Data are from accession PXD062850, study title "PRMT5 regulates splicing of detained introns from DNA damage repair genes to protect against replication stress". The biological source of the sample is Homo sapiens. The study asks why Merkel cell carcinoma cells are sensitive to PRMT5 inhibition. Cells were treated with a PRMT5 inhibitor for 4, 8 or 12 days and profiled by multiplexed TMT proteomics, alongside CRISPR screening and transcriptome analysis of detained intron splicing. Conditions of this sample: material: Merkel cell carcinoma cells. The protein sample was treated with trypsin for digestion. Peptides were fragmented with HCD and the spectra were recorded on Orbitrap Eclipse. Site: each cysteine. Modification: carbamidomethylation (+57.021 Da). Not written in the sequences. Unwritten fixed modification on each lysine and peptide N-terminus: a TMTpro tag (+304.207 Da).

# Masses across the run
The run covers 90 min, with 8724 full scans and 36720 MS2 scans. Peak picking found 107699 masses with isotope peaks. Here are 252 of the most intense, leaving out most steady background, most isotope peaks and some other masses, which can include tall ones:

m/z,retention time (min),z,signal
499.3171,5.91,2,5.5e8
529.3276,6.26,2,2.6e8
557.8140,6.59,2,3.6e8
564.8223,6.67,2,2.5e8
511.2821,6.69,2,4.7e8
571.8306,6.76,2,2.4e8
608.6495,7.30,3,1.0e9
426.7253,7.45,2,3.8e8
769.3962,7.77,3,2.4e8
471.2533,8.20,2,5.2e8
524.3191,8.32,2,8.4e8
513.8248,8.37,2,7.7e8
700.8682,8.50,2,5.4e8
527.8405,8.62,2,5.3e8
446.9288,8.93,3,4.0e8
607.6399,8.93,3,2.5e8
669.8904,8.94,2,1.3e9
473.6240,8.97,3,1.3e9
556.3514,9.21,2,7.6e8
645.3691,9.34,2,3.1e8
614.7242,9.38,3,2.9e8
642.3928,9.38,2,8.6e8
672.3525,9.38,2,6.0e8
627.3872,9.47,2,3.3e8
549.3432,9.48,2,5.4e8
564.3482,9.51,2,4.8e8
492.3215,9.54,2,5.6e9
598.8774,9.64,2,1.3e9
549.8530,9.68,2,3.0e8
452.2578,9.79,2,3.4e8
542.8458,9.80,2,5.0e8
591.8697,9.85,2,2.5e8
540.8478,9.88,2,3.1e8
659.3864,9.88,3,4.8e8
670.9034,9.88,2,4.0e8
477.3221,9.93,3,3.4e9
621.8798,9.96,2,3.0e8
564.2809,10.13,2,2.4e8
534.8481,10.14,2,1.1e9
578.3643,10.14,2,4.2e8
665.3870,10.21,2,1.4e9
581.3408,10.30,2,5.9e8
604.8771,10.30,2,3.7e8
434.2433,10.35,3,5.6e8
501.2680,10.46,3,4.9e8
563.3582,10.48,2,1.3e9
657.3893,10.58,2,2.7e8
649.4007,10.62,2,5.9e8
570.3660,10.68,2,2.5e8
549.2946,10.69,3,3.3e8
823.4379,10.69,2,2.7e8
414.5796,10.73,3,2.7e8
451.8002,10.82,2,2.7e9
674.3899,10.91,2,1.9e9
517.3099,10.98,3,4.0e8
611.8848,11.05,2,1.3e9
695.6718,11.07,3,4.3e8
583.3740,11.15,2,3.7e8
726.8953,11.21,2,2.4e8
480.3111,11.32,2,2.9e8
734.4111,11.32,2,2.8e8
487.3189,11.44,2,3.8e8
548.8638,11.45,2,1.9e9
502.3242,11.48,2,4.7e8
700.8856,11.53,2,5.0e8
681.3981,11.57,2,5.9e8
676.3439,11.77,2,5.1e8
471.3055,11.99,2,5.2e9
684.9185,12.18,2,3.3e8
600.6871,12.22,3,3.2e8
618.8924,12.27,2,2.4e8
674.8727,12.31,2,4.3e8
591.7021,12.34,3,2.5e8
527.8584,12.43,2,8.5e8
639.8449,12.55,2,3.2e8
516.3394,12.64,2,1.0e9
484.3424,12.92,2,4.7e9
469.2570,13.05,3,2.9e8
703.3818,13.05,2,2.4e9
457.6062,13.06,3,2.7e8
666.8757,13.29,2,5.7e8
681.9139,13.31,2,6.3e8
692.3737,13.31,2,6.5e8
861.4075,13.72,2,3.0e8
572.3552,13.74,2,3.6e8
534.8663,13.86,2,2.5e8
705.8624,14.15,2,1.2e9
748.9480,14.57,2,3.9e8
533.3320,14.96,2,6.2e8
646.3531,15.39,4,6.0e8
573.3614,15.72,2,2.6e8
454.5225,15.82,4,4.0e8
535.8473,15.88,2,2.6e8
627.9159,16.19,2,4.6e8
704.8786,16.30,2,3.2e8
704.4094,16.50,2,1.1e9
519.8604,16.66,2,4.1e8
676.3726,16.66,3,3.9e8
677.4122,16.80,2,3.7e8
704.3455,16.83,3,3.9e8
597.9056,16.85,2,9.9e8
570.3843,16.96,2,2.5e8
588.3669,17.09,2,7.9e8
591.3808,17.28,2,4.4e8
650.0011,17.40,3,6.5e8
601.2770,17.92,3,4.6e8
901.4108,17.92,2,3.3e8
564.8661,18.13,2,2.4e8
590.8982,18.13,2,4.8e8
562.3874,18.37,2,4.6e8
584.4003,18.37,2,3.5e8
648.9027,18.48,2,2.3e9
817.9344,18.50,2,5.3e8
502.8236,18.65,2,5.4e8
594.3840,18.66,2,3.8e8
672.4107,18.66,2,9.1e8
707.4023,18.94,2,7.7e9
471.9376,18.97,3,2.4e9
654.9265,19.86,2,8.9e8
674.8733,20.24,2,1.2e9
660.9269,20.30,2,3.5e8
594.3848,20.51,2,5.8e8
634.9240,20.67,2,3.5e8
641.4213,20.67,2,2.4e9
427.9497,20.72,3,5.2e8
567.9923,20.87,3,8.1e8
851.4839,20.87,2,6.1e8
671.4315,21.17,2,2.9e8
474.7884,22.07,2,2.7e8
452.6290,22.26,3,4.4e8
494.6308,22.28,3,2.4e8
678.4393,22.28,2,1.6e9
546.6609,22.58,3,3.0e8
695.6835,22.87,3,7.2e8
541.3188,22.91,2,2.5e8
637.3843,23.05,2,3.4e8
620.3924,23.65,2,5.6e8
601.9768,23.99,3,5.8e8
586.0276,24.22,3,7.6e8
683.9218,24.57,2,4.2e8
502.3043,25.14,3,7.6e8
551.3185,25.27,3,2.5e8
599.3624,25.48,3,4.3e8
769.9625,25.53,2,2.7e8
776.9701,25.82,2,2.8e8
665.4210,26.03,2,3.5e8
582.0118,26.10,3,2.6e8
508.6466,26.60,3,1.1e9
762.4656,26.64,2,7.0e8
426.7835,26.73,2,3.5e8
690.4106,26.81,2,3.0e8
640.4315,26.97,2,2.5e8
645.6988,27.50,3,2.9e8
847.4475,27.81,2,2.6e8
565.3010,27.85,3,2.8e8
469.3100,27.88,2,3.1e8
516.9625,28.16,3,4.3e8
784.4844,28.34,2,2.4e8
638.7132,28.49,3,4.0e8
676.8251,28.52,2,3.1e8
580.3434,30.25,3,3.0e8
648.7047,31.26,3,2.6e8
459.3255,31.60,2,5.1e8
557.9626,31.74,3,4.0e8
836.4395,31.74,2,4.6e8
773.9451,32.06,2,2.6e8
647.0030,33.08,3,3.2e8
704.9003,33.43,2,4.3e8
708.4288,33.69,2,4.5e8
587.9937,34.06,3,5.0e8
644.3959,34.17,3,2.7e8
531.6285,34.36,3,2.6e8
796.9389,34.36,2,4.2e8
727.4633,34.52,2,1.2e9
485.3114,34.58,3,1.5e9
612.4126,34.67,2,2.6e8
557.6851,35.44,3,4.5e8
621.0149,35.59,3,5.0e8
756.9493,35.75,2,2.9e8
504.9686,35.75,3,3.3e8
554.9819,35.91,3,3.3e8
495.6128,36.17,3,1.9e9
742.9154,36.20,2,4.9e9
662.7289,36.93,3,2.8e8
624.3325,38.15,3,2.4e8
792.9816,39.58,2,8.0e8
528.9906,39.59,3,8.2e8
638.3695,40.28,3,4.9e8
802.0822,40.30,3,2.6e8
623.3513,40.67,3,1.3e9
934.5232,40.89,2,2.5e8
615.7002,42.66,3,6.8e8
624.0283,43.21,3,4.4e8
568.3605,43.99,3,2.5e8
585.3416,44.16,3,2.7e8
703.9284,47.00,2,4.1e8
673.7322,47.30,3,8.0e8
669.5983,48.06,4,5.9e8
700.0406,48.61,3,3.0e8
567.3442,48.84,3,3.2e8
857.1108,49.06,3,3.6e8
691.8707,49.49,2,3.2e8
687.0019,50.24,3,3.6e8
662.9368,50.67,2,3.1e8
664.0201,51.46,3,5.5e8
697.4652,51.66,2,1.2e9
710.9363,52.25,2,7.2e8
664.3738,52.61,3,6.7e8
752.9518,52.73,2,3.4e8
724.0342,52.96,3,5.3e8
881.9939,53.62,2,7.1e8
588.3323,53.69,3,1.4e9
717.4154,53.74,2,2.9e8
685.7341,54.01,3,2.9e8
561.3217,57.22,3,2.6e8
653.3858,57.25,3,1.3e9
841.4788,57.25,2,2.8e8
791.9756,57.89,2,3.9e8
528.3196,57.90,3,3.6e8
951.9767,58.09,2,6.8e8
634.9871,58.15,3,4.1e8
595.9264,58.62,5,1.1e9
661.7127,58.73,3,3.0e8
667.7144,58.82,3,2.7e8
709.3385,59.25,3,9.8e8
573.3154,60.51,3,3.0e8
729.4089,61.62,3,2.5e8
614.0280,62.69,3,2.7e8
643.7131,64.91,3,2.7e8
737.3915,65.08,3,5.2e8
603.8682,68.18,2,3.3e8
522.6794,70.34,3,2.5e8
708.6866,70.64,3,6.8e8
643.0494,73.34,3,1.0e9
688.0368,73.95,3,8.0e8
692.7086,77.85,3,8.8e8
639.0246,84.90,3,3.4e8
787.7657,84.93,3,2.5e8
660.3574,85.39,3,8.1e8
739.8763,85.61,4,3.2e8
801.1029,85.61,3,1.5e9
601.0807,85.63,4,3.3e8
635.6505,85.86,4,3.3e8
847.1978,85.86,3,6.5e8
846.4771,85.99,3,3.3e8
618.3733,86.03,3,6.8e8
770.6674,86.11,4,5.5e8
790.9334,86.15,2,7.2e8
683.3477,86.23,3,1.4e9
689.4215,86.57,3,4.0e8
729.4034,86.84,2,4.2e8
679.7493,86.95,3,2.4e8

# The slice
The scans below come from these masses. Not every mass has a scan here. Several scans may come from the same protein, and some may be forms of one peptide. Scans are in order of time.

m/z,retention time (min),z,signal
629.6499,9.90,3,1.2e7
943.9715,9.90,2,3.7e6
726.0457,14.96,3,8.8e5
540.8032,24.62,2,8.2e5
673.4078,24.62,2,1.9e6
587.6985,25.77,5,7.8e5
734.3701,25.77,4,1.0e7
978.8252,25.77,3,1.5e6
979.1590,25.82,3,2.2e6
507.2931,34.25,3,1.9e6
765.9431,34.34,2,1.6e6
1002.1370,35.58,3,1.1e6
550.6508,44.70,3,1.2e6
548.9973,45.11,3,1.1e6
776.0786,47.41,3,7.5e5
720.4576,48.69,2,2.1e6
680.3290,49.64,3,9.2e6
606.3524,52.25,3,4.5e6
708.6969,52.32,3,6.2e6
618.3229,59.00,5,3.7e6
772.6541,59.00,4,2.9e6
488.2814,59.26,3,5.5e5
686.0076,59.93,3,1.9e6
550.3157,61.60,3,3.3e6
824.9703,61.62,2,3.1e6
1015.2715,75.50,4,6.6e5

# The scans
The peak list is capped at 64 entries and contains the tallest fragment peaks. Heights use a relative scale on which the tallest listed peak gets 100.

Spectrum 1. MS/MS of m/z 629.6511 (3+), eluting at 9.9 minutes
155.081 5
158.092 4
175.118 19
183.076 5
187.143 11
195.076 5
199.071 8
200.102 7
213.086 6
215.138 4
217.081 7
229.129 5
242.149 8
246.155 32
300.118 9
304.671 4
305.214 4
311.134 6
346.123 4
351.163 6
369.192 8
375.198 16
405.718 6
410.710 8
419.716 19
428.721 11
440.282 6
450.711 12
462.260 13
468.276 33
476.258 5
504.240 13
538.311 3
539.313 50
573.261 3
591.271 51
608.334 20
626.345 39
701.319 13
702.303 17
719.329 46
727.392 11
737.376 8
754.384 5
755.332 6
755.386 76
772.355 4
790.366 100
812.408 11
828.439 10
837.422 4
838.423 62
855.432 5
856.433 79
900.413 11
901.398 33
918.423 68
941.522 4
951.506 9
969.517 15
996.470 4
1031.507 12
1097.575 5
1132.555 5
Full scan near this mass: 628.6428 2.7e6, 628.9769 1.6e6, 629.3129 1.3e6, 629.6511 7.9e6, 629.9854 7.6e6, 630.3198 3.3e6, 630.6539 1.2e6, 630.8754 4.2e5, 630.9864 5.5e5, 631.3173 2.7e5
Peak identities: y1-NH3 158.092, y1 175.118, TL-CO internal 187.143, SE-H2O internal 199.071, QA internal 200.102, TL internal 215.138, SE internal 217.081, y2-NH3 229.129, LQ internal 242.149, y2 246.155, whole tag 305.214, SEE internal 346.123, y6-H2O++ 351.163, y3 375.198, a1 440.282, y8-H2O++ 450.711, b1 468.276, y4 504.240, b2 539.313, y5-H2O 573.261, y5 591.271, b3-H2O 608.334, b3 626.345, y6-H2O 701.319, y6-NH3 702.303, y6 719.329, a4 727.392, b4-H2O 737.376, b4 755.386, y7-H2O 772.355, y7 790.366, a5 828.439, b5-H2O 838.423, b5 856.433, y8-H2O 900.413, y8-NH3 901.398, y8 918.423, a6 941.522, b6-H2O 951.506, b6 969.517, y9 1031.507, b7 1097.575, y10 1132.555
Best hit: YASETLQAQSEEAR
Assignment confidence: very strong
Close rivals: nothing close

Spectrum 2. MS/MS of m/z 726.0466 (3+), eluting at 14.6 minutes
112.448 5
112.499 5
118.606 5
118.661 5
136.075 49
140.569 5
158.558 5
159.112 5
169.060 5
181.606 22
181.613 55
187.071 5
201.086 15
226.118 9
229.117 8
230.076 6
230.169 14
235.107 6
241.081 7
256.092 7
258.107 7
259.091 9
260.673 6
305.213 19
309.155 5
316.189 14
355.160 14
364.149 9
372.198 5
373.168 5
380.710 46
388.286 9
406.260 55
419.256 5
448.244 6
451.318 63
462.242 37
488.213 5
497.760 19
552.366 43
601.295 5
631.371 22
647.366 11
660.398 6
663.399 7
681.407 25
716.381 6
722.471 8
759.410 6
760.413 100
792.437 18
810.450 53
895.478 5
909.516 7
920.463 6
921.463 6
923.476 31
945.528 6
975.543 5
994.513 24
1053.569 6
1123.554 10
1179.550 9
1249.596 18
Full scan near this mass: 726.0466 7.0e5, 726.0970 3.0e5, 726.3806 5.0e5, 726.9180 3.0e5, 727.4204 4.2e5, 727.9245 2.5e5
Peak identities: Y immonium 136.075, EG-H2O internal 169.060, EG internal 187.071, AE internal 201.086, PQ internal 226.118, VE internal 229.117, YA internal 235.107, EE-H2O internal 241.081, QE internal 258.107, EE internal 259.091, whole tag 305.213, PQE internal 355.160, EYA internal 364.149, EGSV internal 373.168, b1 406.260, y1 451.318, y2 552.366, b3 631.371, y3-H2O 663.399, y3 681.407, b4 760.413, y4-H2O 792.437, y4 810.450, a5 895.478, y5 909.516, b5 923.476, b6 994.513, y7 1053.569, b7 1123.554, b9-H2O 1249.596
Best hit: TPQEYAEGSVEETK
Assignment confidence: very strong
Close rivals: nothing close

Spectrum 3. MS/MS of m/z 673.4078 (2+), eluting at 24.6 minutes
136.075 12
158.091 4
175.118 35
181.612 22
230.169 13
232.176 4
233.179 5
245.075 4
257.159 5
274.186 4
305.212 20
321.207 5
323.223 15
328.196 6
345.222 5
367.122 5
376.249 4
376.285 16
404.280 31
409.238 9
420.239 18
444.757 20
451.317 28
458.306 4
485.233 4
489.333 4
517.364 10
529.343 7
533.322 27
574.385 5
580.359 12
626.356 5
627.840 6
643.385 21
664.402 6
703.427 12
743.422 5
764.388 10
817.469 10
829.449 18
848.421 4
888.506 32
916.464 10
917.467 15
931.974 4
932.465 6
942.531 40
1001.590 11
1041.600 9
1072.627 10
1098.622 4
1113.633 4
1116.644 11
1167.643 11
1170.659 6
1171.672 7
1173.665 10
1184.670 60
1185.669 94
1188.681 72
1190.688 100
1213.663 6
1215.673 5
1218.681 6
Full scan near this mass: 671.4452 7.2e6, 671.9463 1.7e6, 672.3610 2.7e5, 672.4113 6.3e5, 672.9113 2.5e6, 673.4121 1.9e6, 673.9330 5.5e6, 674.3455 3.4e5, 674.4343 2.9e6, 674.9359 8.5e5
Peak identities: y1-NH3 158.091, y1 175.118, y2-NH3 257.159, y2 274.186, whole tag 305.212, y3-NH3 328.196, y3 345.222, a1 376.285, b1 404.280, y4 458.306, b2 517.364, y5 529.343, b3 574.385, y6-NH3 626.356, y6 643.385, precursor-H2O++ 664.402, b4 703.427, b5 817.469, y8 829.449, b6 888.506, y9 942.531, b7 1001.590, b8 1072.627
Best hit: VLGENAIAVR
Assignment confidence: very strong
Close rivals: nothing close

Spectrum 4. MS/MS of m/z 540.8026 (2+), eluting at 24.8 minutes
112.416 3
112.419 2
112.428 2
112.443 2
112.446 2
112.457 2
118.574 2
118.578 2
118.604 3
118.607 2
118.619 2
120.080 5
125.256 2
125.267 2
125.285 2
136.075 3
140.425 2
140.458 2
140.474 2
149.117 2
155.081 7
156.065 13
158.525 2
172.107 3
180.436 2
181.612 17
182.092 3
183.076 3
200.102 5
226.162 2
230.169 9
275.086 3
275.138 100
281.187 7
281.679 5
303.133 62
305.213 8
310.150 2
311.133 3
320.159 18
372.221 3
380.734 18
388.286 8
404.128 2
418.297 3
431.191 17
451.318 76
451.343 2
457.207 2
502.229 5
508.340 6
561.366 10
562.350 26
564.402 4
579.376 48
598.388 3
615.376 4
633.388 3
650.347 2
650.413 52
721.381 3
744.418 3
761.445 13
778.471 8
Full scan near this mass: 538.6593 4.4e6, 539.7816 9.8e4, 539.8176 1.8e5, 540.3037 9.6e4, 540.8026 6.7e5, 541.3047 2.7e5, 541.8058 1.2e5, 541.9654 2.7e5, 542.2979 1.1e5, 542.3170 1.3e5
Peak identities: no ion series assigned
Best hit: no confident match

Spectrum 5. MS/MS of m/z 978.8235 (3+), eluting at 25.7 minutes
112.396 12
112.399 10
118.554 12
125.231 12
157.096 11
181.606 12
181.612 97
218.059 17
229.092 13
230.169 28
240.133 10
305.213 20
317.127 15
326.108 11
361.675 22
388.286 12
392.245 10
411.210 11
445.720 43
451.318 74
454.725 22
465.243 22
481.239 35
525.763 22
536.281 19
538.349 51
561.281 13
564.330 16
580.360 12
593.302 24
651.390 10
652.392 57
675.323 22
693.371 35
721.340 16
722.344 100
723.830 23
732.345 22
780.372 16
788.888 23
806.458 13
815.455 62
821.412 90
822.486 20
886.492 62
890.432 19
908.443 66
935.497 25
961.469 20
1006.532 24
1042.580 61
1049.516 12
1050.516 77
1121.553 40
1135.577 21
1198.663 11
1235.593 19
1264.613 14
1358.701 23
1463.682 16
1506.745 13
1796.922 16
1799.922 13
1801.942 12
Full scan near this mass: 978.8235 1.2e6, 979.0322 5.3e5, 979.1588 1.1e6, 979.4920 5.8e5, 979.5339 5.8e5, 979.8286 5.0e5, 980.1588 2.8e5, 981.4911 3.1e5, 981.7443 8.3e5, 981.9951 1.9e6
Peak identities: GV internal 157.096, CG internal 218.059, NN internal 229.092, whole tag 305.213, CGV internal 317.127, y1 451.318, b1 465.243, b2 536.281, y2 538.349, b3 593.302, y3 652.392, b4 722.344, y4 815.455, b5 821.412, y5 886.492, b6-H2O 890.432, b6 908.443, b7-H2O 961.469, y7 1042.580, b8 1050.516, b9 1121.553, y9 1198.663, b10 1235.593, y10 1358.701, b12 1463.682
Best hit: CAGEVSAAANNNICGVGVAYNSK
Assignment confidence: very strong
Close rivals: nothing close

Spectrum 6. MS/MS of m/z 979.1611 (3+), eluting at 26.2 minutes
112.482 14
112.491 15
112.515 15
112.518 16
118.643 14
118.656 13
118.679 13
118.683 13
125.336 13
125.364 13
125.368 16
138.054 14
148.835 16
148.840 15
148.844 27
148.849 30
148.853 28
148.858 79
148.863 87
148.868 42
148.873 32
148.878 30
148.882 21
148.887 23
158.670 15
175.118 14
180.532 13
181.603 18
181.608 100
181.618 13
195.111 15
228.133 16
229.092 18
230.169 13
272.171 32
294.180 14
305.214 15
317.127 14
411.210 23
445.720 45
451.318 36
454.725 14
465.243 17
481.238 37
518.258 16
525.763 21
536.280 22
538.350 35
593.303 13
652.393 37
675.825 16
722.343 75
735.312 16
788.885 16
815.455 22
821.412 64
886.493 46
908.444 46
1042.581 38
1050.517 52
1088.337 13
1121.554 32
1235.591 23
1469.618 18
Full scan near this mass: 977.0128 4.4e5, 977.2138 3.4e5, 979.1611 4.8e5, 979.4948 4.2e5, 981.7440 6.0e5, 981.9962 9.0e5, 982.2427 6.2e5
Peak identities: GVA internal 228.133, whole tag 305.214, CGV internal 317.127, y1 451.318, b1 465.243, b2 536.280, y2 538.350, b3 593.303, y3 652.393, b4 722.343, y4 815.455, b5 821.412, y5 886.493, b6 908.444, y7 1042.581, b8 1050.517, b9 1121.554, b10 1235.591
Best hit: CAGEVSAAANNNICGVGVAYNSK selected as M+1
Assignment confidence: very strong
Close rivals: nothing close

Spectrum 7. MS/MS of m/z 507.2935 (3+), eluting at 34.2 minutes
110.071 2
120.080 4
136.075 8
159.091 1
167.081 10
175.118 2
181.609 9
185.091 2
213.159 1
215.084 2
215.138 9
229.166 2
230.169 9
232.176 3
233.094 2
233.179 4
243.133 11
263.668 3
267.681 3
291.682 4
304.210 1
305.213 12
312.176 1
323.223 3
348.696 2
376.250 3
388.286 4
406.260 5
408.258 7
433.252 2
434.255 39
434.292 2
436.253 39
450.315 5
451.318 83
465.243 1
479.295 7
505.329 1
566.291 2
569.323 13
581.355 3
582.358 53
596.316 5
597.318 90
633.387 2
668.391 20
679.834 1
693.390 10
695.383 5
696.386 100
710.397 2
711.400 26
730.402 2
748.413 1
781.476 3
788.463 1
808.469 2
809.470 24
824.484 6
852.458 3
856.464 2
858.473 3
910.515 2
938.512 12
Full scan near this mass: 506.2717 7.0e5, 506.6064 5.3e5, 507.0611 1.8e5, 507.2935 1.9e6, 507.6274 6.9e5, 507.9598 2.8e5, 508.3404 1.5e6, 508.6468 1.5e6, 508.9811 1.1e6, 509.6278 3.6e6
Peak identities: Y immonium 136.075, LE-CO internal 215.138, LE internal 243.133, y2++ 291.682, whole tag 305.213, y1-NH3 434.292, y1 451.318, y2 582.358, a3 668.391, y3-H2O 693.390, b3 696.386, y3 711.400, a4 781.476, b4 809.470, y4 824.484, a5 910.515, b5 938.512
Best hit: DYLLEMK
Assignment confidence: strong
Close rivals: nothing close

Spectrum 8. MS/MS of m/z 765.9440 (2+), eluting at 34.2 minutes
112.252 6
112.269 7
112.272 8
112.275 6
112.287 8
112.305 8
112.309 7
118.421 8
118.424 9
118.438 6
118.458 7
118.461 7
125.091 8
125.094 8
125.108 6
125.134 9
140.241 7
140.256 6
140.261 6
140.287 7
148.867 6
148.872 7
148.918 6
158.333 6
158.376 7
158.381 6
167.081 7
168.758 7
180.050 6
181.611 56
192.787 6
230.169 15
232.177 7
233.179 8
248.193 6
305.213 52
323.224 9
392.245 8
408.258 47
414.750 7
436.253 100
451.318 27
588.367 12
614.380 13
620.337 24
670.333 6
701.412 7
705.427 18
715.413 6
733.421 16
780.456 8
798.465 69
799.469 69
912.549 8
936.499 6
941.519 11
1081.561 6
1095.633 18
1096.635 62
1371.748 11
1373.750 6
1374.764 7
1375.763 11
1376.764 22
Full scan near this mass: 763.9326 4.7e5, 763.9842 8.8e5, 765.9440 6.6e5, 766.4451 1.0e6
Peak identities: whole tag 305.213, a1 408.258, b1 436.253, y1 451.318, y2 614.380, b3 620.337, y3 701.412, a4 705.427, b4-H2O 715.413, b4 733.421, y4-H2O 780.456, y4 798.465, y4 13C 799.469, y7 1095.633
Best hit: MPSLPSYK
Assignment confidence: very strong
Close rivals: nothing close

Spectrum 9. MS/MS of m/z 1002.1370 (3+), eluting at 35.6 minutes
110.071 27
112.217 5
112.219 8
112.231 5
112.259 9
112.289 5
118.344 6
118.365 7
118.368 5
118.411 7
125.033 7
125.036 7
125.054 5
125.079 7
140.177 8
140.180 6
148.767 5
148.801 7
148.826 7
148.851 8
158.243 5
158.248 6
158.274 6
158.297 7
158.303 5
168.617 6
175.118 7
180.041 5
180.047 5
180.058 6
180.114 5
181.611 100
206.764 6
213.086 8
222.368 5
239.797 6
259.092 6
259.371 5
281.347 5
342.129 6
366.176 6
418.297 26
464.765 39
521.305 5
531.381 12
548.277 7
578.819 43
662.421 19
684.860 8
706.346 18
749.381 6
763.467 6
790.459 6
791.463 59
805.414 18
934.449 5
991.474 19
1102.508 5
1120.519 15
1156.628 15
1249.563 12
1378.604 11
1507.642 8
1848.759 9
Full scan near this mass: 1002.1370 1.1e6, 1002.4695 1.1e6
Peak identities: H immonium 110.071, y1 175.118, DP internal 213.086, EE internal 259.092, PDE internal 342.129, HLD internal 366.176, b1 418.297, b5++ 464.765, b6++ 521.305, b2 531.381, y5 548.277, b7++ 578.819, b3 662.421, b9++ 684.860, y7 706.346, b10++ 749.381, a4 763.467, b4 791.463, y8 805.414, y9 934.449, y10 991.474, y11-H2O 1102.508, y11 1120.519, b7 1156.628, y12 1249.563, y13 1378.604, y14 1507.642, y17 1848.759
Best hit: LLMEHLDPDEEEEEGEVSASTNAR
Assignment confidence: very strong
Close rivals: nothing close

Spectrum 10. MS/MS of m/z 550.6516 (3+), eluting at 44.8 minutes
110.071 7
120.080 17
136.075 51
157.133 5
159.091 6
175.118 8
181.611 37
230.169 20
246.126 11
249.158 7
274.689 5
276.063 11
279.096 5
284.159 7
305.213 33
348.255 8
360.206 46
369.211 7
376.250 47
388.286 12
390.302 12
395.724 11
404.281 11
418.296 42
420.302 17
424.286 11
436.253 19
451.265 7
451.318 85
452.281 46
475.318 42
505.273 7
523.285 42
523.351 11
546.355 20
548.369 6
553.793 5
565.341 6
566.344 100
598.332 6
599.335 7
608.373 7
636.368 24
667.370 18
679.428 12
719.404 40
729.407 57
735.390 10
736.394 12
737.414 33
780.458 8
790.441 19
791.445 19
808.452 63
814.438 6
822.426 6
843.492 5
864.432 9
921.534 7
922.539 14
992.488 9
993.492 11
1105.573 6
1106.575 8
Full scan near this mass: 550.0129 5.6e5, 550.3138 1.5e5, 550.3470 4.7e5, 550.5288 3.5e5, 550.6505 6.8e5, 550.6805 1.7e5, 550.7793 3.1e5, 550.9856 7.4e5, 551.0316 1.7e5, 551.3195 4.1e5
Peak identities: Y immonium 136.075, YD internal 279.096, whole tag 305.213, b1 436.253, y1 451.318, b2-H2O 505.273, b2 523.285, y2 566.344, y8-NH3++ 599.335, a3 608.373, b3 636.368, b4-H2O 719.404, y3 729.407, b4 737.414, a5 780.458, b5-H2O 790.441, b5-H2O 13C 791.445, b5 808.452, b6 921.534
Best hit: MSLTAIYDK
Assignment confidence: very strong
Close rivals: nothing close

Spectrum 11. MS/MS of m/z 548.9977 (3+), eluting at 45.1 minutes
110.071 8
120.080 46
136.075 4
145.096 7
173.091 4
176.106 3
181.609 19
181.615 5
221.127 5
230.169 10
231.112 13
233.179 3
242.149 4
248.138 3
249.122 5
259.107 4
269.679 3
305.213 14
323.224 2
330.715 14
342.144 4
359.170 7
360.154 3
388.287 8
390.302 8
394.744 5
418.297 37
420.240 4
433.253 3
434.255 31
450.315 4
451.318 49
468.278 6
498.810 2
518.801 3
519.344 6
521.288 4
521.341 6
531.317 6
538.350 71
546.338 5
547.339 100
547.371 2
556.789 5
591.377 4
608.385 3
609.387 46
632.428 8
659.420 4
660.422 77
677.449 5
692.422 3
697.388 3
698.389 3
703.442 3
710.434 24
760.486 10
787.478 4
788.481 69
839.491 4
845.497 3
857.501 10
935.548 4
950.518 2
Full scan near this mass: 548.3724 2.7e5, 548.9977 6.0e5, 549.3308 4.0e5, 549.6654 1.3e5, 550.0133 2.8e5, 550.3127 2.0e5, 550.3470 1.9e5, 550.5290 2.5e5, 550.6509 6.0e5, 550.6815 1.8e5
Peak identities: F immonium 120.080, TA-CO internal 145.096, TA internal 173.091, FT-CO internal 221.127, FT-H2O internal 231.112, LQ internal 242.149, FT internal 249.122, y2++ 269.679, whole tag 305.213, b1 434.255, y1 451.318, a2 519.344, y2 538.350, b2 547.339, y3-H2O 591.377, y3 609.387, a3 632.428, b3 660.422, y4-H2O 692.422, y4 710.434, a4 760.486, b4 788.481, y5-H2O 839.491, y5 857.501, b5 935.548
Best hit: ELLQFTASK
Assignment confidence: very strong
Close rivals: nothing close

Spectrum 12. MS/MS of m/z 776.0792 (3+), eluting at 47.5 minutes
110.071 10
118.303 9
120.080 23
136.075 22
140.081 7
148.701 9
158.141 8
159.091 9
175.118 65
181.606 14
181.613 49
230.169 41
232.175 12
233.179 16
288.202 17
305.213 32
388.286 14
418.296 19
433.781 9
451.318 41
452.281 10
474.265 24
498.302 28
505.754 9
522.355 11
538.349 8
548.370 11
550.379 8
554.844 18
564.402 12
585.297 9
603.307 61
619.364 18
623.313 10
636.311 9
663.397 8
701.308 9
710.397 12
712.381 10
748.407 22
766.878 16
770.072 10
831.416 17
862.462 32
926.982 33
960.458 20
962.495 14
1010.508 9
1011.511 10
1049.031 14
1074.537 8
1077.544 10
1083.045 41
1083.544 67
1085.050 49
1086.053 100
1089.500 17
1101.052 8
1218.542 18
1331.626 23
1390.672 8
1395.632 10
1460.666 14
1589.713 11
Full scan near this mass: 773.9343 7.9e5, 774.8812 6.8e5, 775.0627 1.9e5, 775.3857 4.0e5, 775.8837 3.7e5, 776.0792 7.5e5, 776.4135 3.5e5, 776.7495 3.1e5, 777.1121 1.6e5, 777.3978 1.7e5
Peak identities: y1 175.118, whole tag 305.213, b2++ 433.781, y4 474.265, b3++ 498.302, b4++ 554.844, y5-H2O 585.297, y5 603.307, b5++ 619.364, y6-NH3 701.308, b7++ 748.407, precursor-H2O+++ 770.072, y7 831.416, b9++ 862.462, b10++ 926.982, y8 960.458, b11++ 962.495, y9 1089.500, y10 1218.542, y11 1331.626, y12 1460.666, y13 1589.713
Best hit: KEELEEELDEAVER
Assignment confidence: very strong
Close rivals: nothing close

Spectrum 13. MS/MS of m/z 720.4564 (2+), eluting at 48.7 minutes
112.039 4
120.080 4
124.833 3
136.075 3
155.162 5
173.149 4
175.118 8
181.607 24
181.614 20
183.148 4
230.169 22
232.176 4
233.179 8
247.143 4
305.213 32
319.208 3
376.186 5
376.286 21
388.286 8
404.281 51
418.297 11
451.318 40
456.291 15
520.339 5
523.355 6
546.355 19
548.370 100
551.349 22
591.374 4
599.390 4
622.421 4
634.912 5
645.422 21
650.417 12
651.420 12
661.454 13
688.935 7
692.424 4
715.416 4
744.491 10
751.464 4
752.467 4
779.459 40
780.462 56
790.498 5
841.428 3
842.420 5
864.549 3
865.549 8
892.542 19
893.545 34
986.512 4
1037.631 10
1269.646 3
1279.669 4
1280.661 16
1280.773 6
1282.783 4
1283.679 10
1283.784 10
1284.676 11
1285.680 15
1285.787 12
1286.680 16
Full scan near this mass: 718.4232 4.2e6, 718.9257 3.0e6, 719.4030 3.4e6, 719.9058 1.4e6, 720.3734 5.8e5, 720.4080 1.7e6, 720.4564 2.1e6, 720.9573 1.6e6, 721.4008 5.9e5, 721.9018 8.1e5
Peak identities: F immonium 120.080, whole tag 305.213, FVE internal 376.186, a1 376.286, b1 404.281, y1 451.318, a2 523.355, y2 548.370, b2 551.349, a3 622.421, b3 650.417, y3 661.454, a4 751.464, b4 779.459, y4 790.498, a5 864.549, b5 892.542
Best hit: VFVEIPK
Assignment confidence: very strong
Close rivals: nothing close

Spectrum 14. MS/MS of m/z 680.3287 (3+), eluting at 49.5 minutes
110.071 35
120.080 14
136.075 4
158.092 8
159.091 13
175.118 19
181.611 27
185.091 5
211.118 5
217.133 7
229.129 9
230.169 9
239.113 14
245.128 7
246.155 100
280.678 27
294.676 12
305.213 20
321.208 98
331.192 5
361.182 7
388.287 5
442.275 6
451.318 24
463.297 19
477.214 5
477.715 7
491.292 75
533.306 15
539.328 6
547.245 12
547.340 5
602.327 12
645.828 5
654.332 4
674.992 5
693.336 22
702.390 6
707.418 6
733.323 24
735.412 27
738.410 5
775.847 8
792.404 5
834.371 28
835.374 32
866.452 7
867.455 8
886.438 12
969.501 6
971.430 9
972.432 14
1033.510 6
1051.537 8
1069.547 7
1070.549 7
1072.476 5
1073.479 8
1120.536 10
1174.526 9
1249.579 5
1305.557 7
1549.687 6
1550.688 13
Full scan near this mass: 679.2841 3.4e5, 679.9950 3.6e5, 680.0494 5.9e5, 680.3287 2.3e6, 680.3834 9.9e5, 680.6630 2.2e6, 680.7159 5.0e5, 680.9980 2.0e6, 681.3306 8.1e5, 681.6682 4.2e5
Peak identities: H immonium 110.071, F immonium 120.080, y1-NH3 158.092, W immonium 159.091, y1 175.118, TH-CO internal 211.118, PF-CO internal 217.133, y2-NH3 229.129, TH internal 239.113, PF internal 245.128, y2 246.155, whole tag 305.213, y3 361.182, a1 463.297, y8-H2O++ 477.214, b1 491.292, y5 547.245, a3 707.418, y6 733.323, b3 735.412, y7 834.371, b4 866.452, y8 971.430, y9 1072.476
Best hit: WPFMTTHTWGEDAR
Assignment confidence: very strong
Close rivals: nothing close

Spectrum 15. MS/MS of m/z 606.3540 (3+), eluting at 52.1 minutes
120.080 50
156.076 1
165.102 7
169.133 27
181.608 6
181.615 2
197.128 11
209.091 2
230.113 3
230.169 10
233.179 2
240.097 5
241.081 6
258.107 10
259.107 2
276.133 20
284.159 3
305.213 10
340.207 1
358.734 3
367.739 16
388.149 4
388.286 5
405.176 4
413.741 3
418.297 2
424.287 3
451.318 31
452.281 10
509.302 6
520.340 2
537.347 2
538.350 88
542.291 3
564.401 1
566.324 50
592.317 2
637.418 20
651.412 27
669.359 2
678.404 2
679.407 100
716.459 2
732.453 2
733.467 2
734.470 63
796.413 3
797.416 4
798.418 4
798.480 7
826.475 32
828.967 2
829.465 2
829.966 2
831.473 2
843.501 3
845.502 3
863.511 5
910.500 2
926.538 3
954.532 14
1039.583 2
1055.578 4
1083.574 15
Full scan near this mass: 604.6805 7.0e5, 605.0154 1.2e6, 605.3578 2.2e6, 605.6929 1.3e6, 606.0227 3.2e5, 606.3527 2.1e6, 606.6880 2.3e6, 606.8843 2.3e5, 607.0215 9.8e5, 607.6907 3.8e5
Peak identities: F immonium 120.080, PV-CO internal 169.133, PV internal 197.128, QE-CO internal 230.113, QE-H2O internal 240.097, QE internal 258.107, FQ internal 276.133, PVS internal 284.159, whole tag 305.213, y4-H2O++ 358.734, y4++ 367.739, FQE internal 405.176, a1 424.287, y1 451.318, b1 452.281, b2 509.302, y2-H2O 520.340, y2 538.350, b3 566.324, y3 637.418, a4 651.412, b4 679.407, y4-H2O 716.459, y4 734.470, a5 798.480, b5 826.475, y5-H2O 845.502, y5 863.511, a6 926.538, b6 954.532, a7 1055.578, b7 1083.574
Best hit: FGGIFQEPVSK
Assignment confidence: very strong
Close rivals: nothing close

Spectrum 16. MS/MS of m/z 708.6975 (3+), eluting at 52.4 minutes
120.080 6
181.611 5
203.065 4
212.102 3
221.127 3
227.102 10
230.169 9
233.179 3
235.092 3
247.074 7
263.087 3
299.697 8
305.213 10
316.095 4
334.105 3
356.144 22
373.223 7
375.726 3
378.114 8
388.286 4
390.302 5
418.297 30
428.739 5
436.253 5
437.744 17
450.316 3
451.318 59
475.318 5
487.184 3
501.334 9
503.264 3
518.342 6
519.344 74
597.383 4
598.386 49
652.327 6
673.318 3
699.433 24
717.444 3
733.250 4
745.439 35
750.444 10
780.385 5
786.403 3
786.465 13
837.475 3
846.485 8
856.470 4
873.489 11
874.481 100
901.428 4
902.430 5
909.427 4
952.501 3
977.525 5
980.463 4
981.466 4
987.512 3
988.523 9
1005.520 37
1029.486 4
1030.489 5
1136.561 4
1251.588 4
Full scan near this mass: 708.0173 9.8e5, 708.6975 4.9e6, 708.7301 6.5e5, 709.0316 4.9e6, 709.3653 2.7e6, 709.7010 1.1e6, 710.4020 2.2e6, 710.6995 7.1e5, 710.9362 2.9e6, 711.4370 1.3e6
Peak identities: F immonium 120.080, DS internal 203.065, PE internal 227.102, MM-CO internal 235.092, MD internal 247.074, MM internal 263.087, y2++ 299.697, whole tag 305.213, MDS-H2O internal 316.095, MDS internal 334.105, PEE internal 356.144, MMD internal 378.114, a1 390.302, b1 418.297, y5-NH3++ 428.739, y1 451.318, PEEM internal 487.184, b2-H2O 501.334, b2 519.344, y2 598.386, y3 699.433, a4 717.444, PEEMMD internal 733.250, b4 745.439, y4 786.465, a5 846.485, b5-H2O 856.470, y5 873.489, b5 874.481, a6 977.525, b6-H2O 987.512, y6 988.523, b6 1005.520, b7 1136.561, b8 1251.588
Best hit: LTPEEMMDSSTFK
Assignment confidence: very strong
Close rivals: nothing close

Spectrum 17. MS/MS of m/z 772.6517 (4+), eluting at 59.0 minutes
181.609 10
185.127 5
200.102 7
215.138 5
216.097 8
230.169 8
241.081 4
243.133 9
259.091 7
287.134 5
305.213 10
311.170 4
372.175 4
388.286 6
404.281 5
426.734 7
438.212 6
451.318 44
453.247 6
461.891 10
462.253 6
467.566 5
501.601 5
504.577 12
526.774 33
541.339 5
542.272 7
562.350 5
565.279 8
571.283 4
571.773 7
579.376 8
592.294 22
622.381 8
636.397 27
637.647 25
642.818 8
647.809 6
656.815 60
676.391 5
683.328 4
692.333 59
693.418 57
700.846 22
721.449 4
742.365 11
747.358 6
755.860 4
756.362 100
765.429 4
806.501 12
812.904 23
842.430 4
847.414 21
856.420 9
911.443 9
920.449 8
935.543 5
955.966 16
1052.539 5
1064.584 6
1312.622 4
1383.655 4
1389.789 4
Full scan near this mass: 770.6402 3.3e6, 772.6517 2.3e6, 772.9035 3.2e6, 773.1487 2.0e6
Peak identities: AL internal 185.127, AQ internal 200.102, LE-CO internal 215.138, SQ internal 216.097, EE-H2O internal 241.081, LE internal 243.133, EE internal 259.091, SQA internal 287.134, whole tag 305.213, LEE internal 372.175, b1 404.281, b5++ 426.734, b9+++ 438.212, y1 451.318, b6-H2O++ 453.247, b10+++ 461.891, b6++ 462.253, b11+++ 504.577, b7++ 526.774, b2 541.339, b12+++ 542.272, y2-NH3 562.350, b13+++ 571.283, y2 579.376, b8++ 592.294, y3 636.397, b15+++ 637.647, b9-H2O++ 647.809, b9++ 656.815, y4-NH3 676.391, b10-H2O++ 683.328, b10++ 692.333, y4 693.418, b11-H2O++ 747.358, b11++ 756.362, b4 765.429, y5 806.501, b12++ 812.904, b13-H2O++ 847.414, b13++ 856.420, b14-H2O++ 911.443, b14++ 920.449, y6 935.543, b15++ 955.966, b7 1052.539, y7 1064.584, b9 1312.622, b10 1383.655
Best hit: VHSHSAEMEAQLSQALEELGGQK
Assignment confidence: very strong
Close rivals: nothing close

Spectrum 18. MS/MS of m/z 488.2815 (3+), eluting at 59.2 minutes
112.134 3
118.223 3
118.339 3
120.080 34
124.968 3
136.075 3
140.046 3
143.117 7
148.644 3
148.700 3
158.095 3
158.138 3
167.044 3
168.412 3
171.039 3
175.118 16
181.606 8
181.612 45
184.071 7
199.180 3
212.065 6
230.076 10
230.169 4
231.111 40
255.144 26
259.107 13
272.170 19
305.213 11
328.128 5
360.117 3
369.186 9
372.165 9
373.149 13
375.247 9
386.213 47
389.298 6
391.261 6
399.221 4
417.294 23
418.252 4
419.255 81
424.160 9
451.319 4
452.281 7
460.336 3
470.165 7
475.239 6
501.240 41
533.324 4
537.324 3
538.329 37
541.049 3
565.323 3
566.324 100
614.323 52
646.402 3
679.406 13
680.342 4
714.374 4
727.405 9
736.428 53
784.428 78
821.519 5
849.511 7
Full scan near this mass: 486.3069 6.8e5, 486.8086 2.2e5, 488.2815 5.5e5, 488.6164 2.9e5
Peak identities: F immonium 120.080, y1 175.118, DN internal 230.076, y2-NH3 255.144, y2 272.170, whole tag 305.213, y3-NH3 369.186, y3 386.213, a1 391.261, GLLD internal 399.221, b1 419.255, y4 501.240, a2 538.329, b2 566.324, y5 614.323, b3 679.406, y6 727.405, b4 736.428, y7 784.428, a5 821.519, b5 849.511
Best hit: NFLGLLDNPR
Assignment confidence: very strong
Close rivals: nothing close

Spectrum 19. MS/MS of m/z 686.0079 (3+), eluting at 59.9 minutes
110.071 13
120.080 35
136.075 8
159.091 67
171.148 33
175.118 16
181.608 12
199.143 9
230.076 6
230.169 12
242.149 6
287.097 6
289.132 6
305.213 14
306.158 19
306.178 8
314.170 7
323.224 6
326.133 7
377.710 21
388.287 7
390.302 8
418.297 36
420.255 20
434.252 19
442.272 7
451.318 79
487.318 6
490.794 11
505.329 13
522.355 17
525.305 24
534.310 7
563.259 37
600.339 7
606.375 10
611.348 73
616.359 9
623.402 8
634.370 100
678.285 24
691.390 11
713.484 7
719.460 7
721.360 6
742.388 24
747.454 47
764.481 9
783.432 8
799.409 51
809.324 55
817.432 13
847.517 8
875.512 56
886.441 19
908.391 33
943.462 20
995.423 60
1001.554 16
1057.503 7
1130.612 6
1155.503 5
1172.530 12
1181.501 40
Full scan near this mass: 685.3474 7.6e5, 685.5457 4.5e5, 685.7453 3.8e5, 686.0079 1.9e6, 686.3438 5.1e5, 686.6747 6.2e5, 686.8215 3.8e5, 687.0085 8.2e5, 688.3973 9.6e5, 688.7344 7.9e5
Peak identities: W immonium 159.091, y1 175.118, LQ internal 242.149, y2-NH3 289.132, whole tag 305.213, y2 306.158, a1 390.302, b1 418.297, b2-H2O 487.318, b2 505.329, y4 563.259, a3 606.375, b3-H2O 616.359, b3 634.370, y5 678.285, a4 719.460, b4 747.454, y6 809.324, a5 847.517, b5 875.512, y7 908.391, y8 995.423, b7-H2O 1130.612, y9 1181.501
Best hit: ISELQWSVMDQEMR
Assignment confidence: very strong
Close rivals: nothing close

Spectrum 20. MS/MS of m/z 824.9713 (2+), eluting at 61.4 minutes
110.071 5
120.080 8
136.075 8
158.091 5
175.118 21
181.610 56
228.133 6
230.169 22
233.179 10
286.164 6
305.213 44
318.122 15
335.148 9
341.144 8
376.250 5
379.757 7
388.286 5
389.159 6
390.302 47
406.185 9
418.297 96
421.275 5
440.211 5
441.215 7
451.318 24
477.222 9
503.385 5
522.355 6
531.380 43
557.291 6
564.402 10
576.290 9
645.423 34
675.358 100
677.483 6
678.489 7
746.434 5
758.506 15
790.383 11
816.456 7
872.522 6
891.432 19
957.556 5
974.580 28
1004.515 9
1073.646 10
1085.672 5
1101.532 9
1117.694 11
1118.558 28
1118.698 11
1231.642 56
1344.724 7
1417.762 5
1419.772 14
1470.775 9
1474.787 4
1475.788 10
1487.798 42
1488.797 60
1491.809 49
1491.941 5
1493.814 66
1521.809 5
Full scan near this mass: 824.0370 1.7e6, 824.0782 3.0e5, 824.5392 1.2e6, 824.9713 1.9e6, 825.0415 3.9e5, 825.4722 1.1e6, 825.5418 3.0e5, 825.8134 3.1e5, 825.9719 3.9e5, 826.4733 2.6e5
Peak identities: y1-NH3 158.091, y1 175.118, LN internal 228.133, whole tag 305.213, y2-NH3 318.122, y2 335.148, y3-NH3 389.159, a1 390.302, y3 406.185, b1 418.297, y4 477.222, a2 503.385, b2 531.380, y5 576.290, b3 645.423, y6 675.358, b4 758.506, y7 790.383, precursor-NH3++ 816.456, y8 891.432, b6-NH3 957.556, b6 974.580, y9 1004.515, b7 1073.646, y10-NH3 1101.532, y10 1118.558, y11 1231.642
Best hit: ILNITDVVAACR
Assignment confidence: very strong
Close rivals: nothing close

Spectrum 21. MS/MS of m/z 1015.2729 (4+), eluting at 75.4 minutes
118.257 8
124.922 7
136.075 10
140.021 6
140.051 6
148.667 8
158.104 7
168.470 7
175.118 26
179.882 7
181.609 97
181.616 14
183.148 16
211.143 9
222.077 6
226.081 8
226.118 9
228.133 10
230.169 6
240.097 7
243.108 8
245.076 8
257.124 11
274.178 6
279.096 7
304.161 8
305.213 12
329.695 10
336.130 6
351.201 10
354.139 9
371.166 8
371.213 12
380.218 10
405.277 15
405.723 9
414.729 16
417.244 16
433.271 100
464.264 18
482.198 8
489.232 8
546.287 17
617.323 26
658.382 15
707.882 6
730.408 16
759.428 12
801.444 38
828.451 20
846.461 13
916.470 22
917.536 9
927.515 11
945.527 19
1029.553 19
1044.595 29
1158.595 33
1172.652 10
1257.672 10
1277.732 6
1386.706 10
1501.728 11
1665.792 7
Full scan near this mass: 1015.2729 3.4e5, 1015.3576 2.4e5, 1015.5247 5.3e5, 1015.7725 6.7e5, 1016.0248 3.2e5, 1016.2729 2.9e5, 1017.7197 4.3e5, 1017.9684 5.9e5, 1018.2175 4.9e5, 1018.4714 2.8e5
Peak identities: Y immonium 136.075, y1 175.118, PI-CO internal 183.148, PI internal 211.143, PQ internal 226.118, VQ internal 228.133, QN internal 243.108, DE internal 245.076, QQ internal 257.124, YD internal 279.096, y2 304.161, whole tag 305.213, QNQ internal 371.166, a1 405.277, y3 417.244, b1 433.271, PIYD internal 489.232, y4 546.287, y5 617.323, b3 658.382, y6 730.408, b4 759.428, y7 801.444, b5-H2O 828.451, b5 846.461, y8 916.470, a6 917.536, b6-H2O 927.515, b6 945.527, y9 1029.553, b7 1044.595, y10 1158.595, b8 1172.652, y11 1257.672, y12 1386.706, y13 1501.728
Best hit: QPQTSVVQNQQQISQQGPIYDEVELDALAEIER
Assignment confidence: very strong
Close rivals: nothing close

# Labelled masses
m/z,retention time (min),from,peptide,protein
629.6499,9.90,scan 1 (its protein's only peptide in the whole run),YASETLQAQSEEAR,ISY1 (rests on one peptide)
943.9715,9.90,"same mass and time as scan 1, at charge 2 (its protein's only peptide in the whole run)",YASETLQAQSEEAR,ISY1 (rests on one peptide)
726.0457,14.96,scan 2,TPQEYAEGSVEETK,CRYBG3
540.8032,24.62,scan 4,no label,-
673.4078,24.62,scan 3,VLGENAIAVR,NIPBL
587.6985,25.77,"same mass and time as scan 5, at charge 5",CAGEVSAAANNNICGVGVAYNSK,PCSK2
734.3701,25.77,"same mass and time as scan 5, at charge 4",CAGEVSAAANNNICGVGVAYNSK,PCSK2
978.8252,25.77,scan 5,CAGEVSAAANNNICGVGVAYNSK,PCSK2
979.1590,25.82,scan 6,CAGEVSAAANNNICGVGVAYNSK selected as M+1,PCSK2
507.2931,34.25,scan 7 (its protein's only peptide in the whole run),DYLLEMK,ABCA8 (or a close relative) (rests on one peptide)
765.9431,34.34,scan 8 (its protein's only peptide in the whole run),MPSLPSYK,TKT (rests on one peptide)
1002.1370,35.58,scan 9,LLMEHLDPDEEEEEGEVSASTNAR,NIPBL
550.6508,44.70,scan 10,MSLTAIYDK,CRYBG3
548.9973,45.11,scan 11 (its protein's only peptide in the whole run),ELLQFTASK,DHX34 (rests on one peptide)
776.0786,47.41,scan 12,KEELEEELDEAVER,PCSK2
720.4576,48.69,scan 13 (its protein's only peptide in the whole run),VFVEIPK,GZF1 (rests on one peptide)
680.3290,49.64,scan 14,WPFMTTHTWGEDAR,PCSK2
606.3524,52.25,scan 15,FGGIFQEPVSK,CRYBG3
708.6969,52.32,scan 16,LTPEEMMDSSTFK,NIPBL
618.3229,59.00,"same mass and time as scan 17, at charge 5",VHSHSAEMEAQLSQALEELGGQK,MAD1L1
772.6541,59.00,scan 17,VHSHSAEMEAQLSQALEELGGQK,MAD1L1
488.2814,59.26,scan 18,NFLGLLDNPR,SPTLC1
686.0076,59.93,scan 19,ISELQWSVMDQEMR,MAD1L1
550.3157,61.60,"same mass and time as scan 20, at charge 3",ILNITDVVAACR,NIPBL
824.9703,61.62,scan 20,ILNITDVVAACR,NIPBL
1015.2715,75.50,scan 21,QPQTSVVQNQQQISQQGPIYDEVELDALAEIER,NIPBL

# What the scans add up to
- Scans 2, 10 and 15: 3 peptides of Very large A-kinase anchor protein (CRYBG3, Q68DQ2). These scans cover residues 1895-1908, 1965-1973 and 2255-2265 of its 2970 residues.
- Scans 3, 9, 16, 20 and 21: 5 peptides of Nipped-B-like protein (NIPBL, Q6KC79). These scans cover residues 447-479, 1188-1200, 1780-1789, 1930-1941 and 2623-2646 of its 2804 residues.
- Scans 5, 6, 12 and 14: 3 peptides of Neuroendocrine convertase 2 (PCSK2, P16519). These scans cover residues 212-234, 552-565 and 616-629 of its 638 residues.
- Scans 17 and 19: 2 peptides of Mitotic spindle assembly checkpoint protein MAD1 (MAD1L1, Q9Y6D9). These scans cover residues 166-179 and 445-467 of its 718 residues.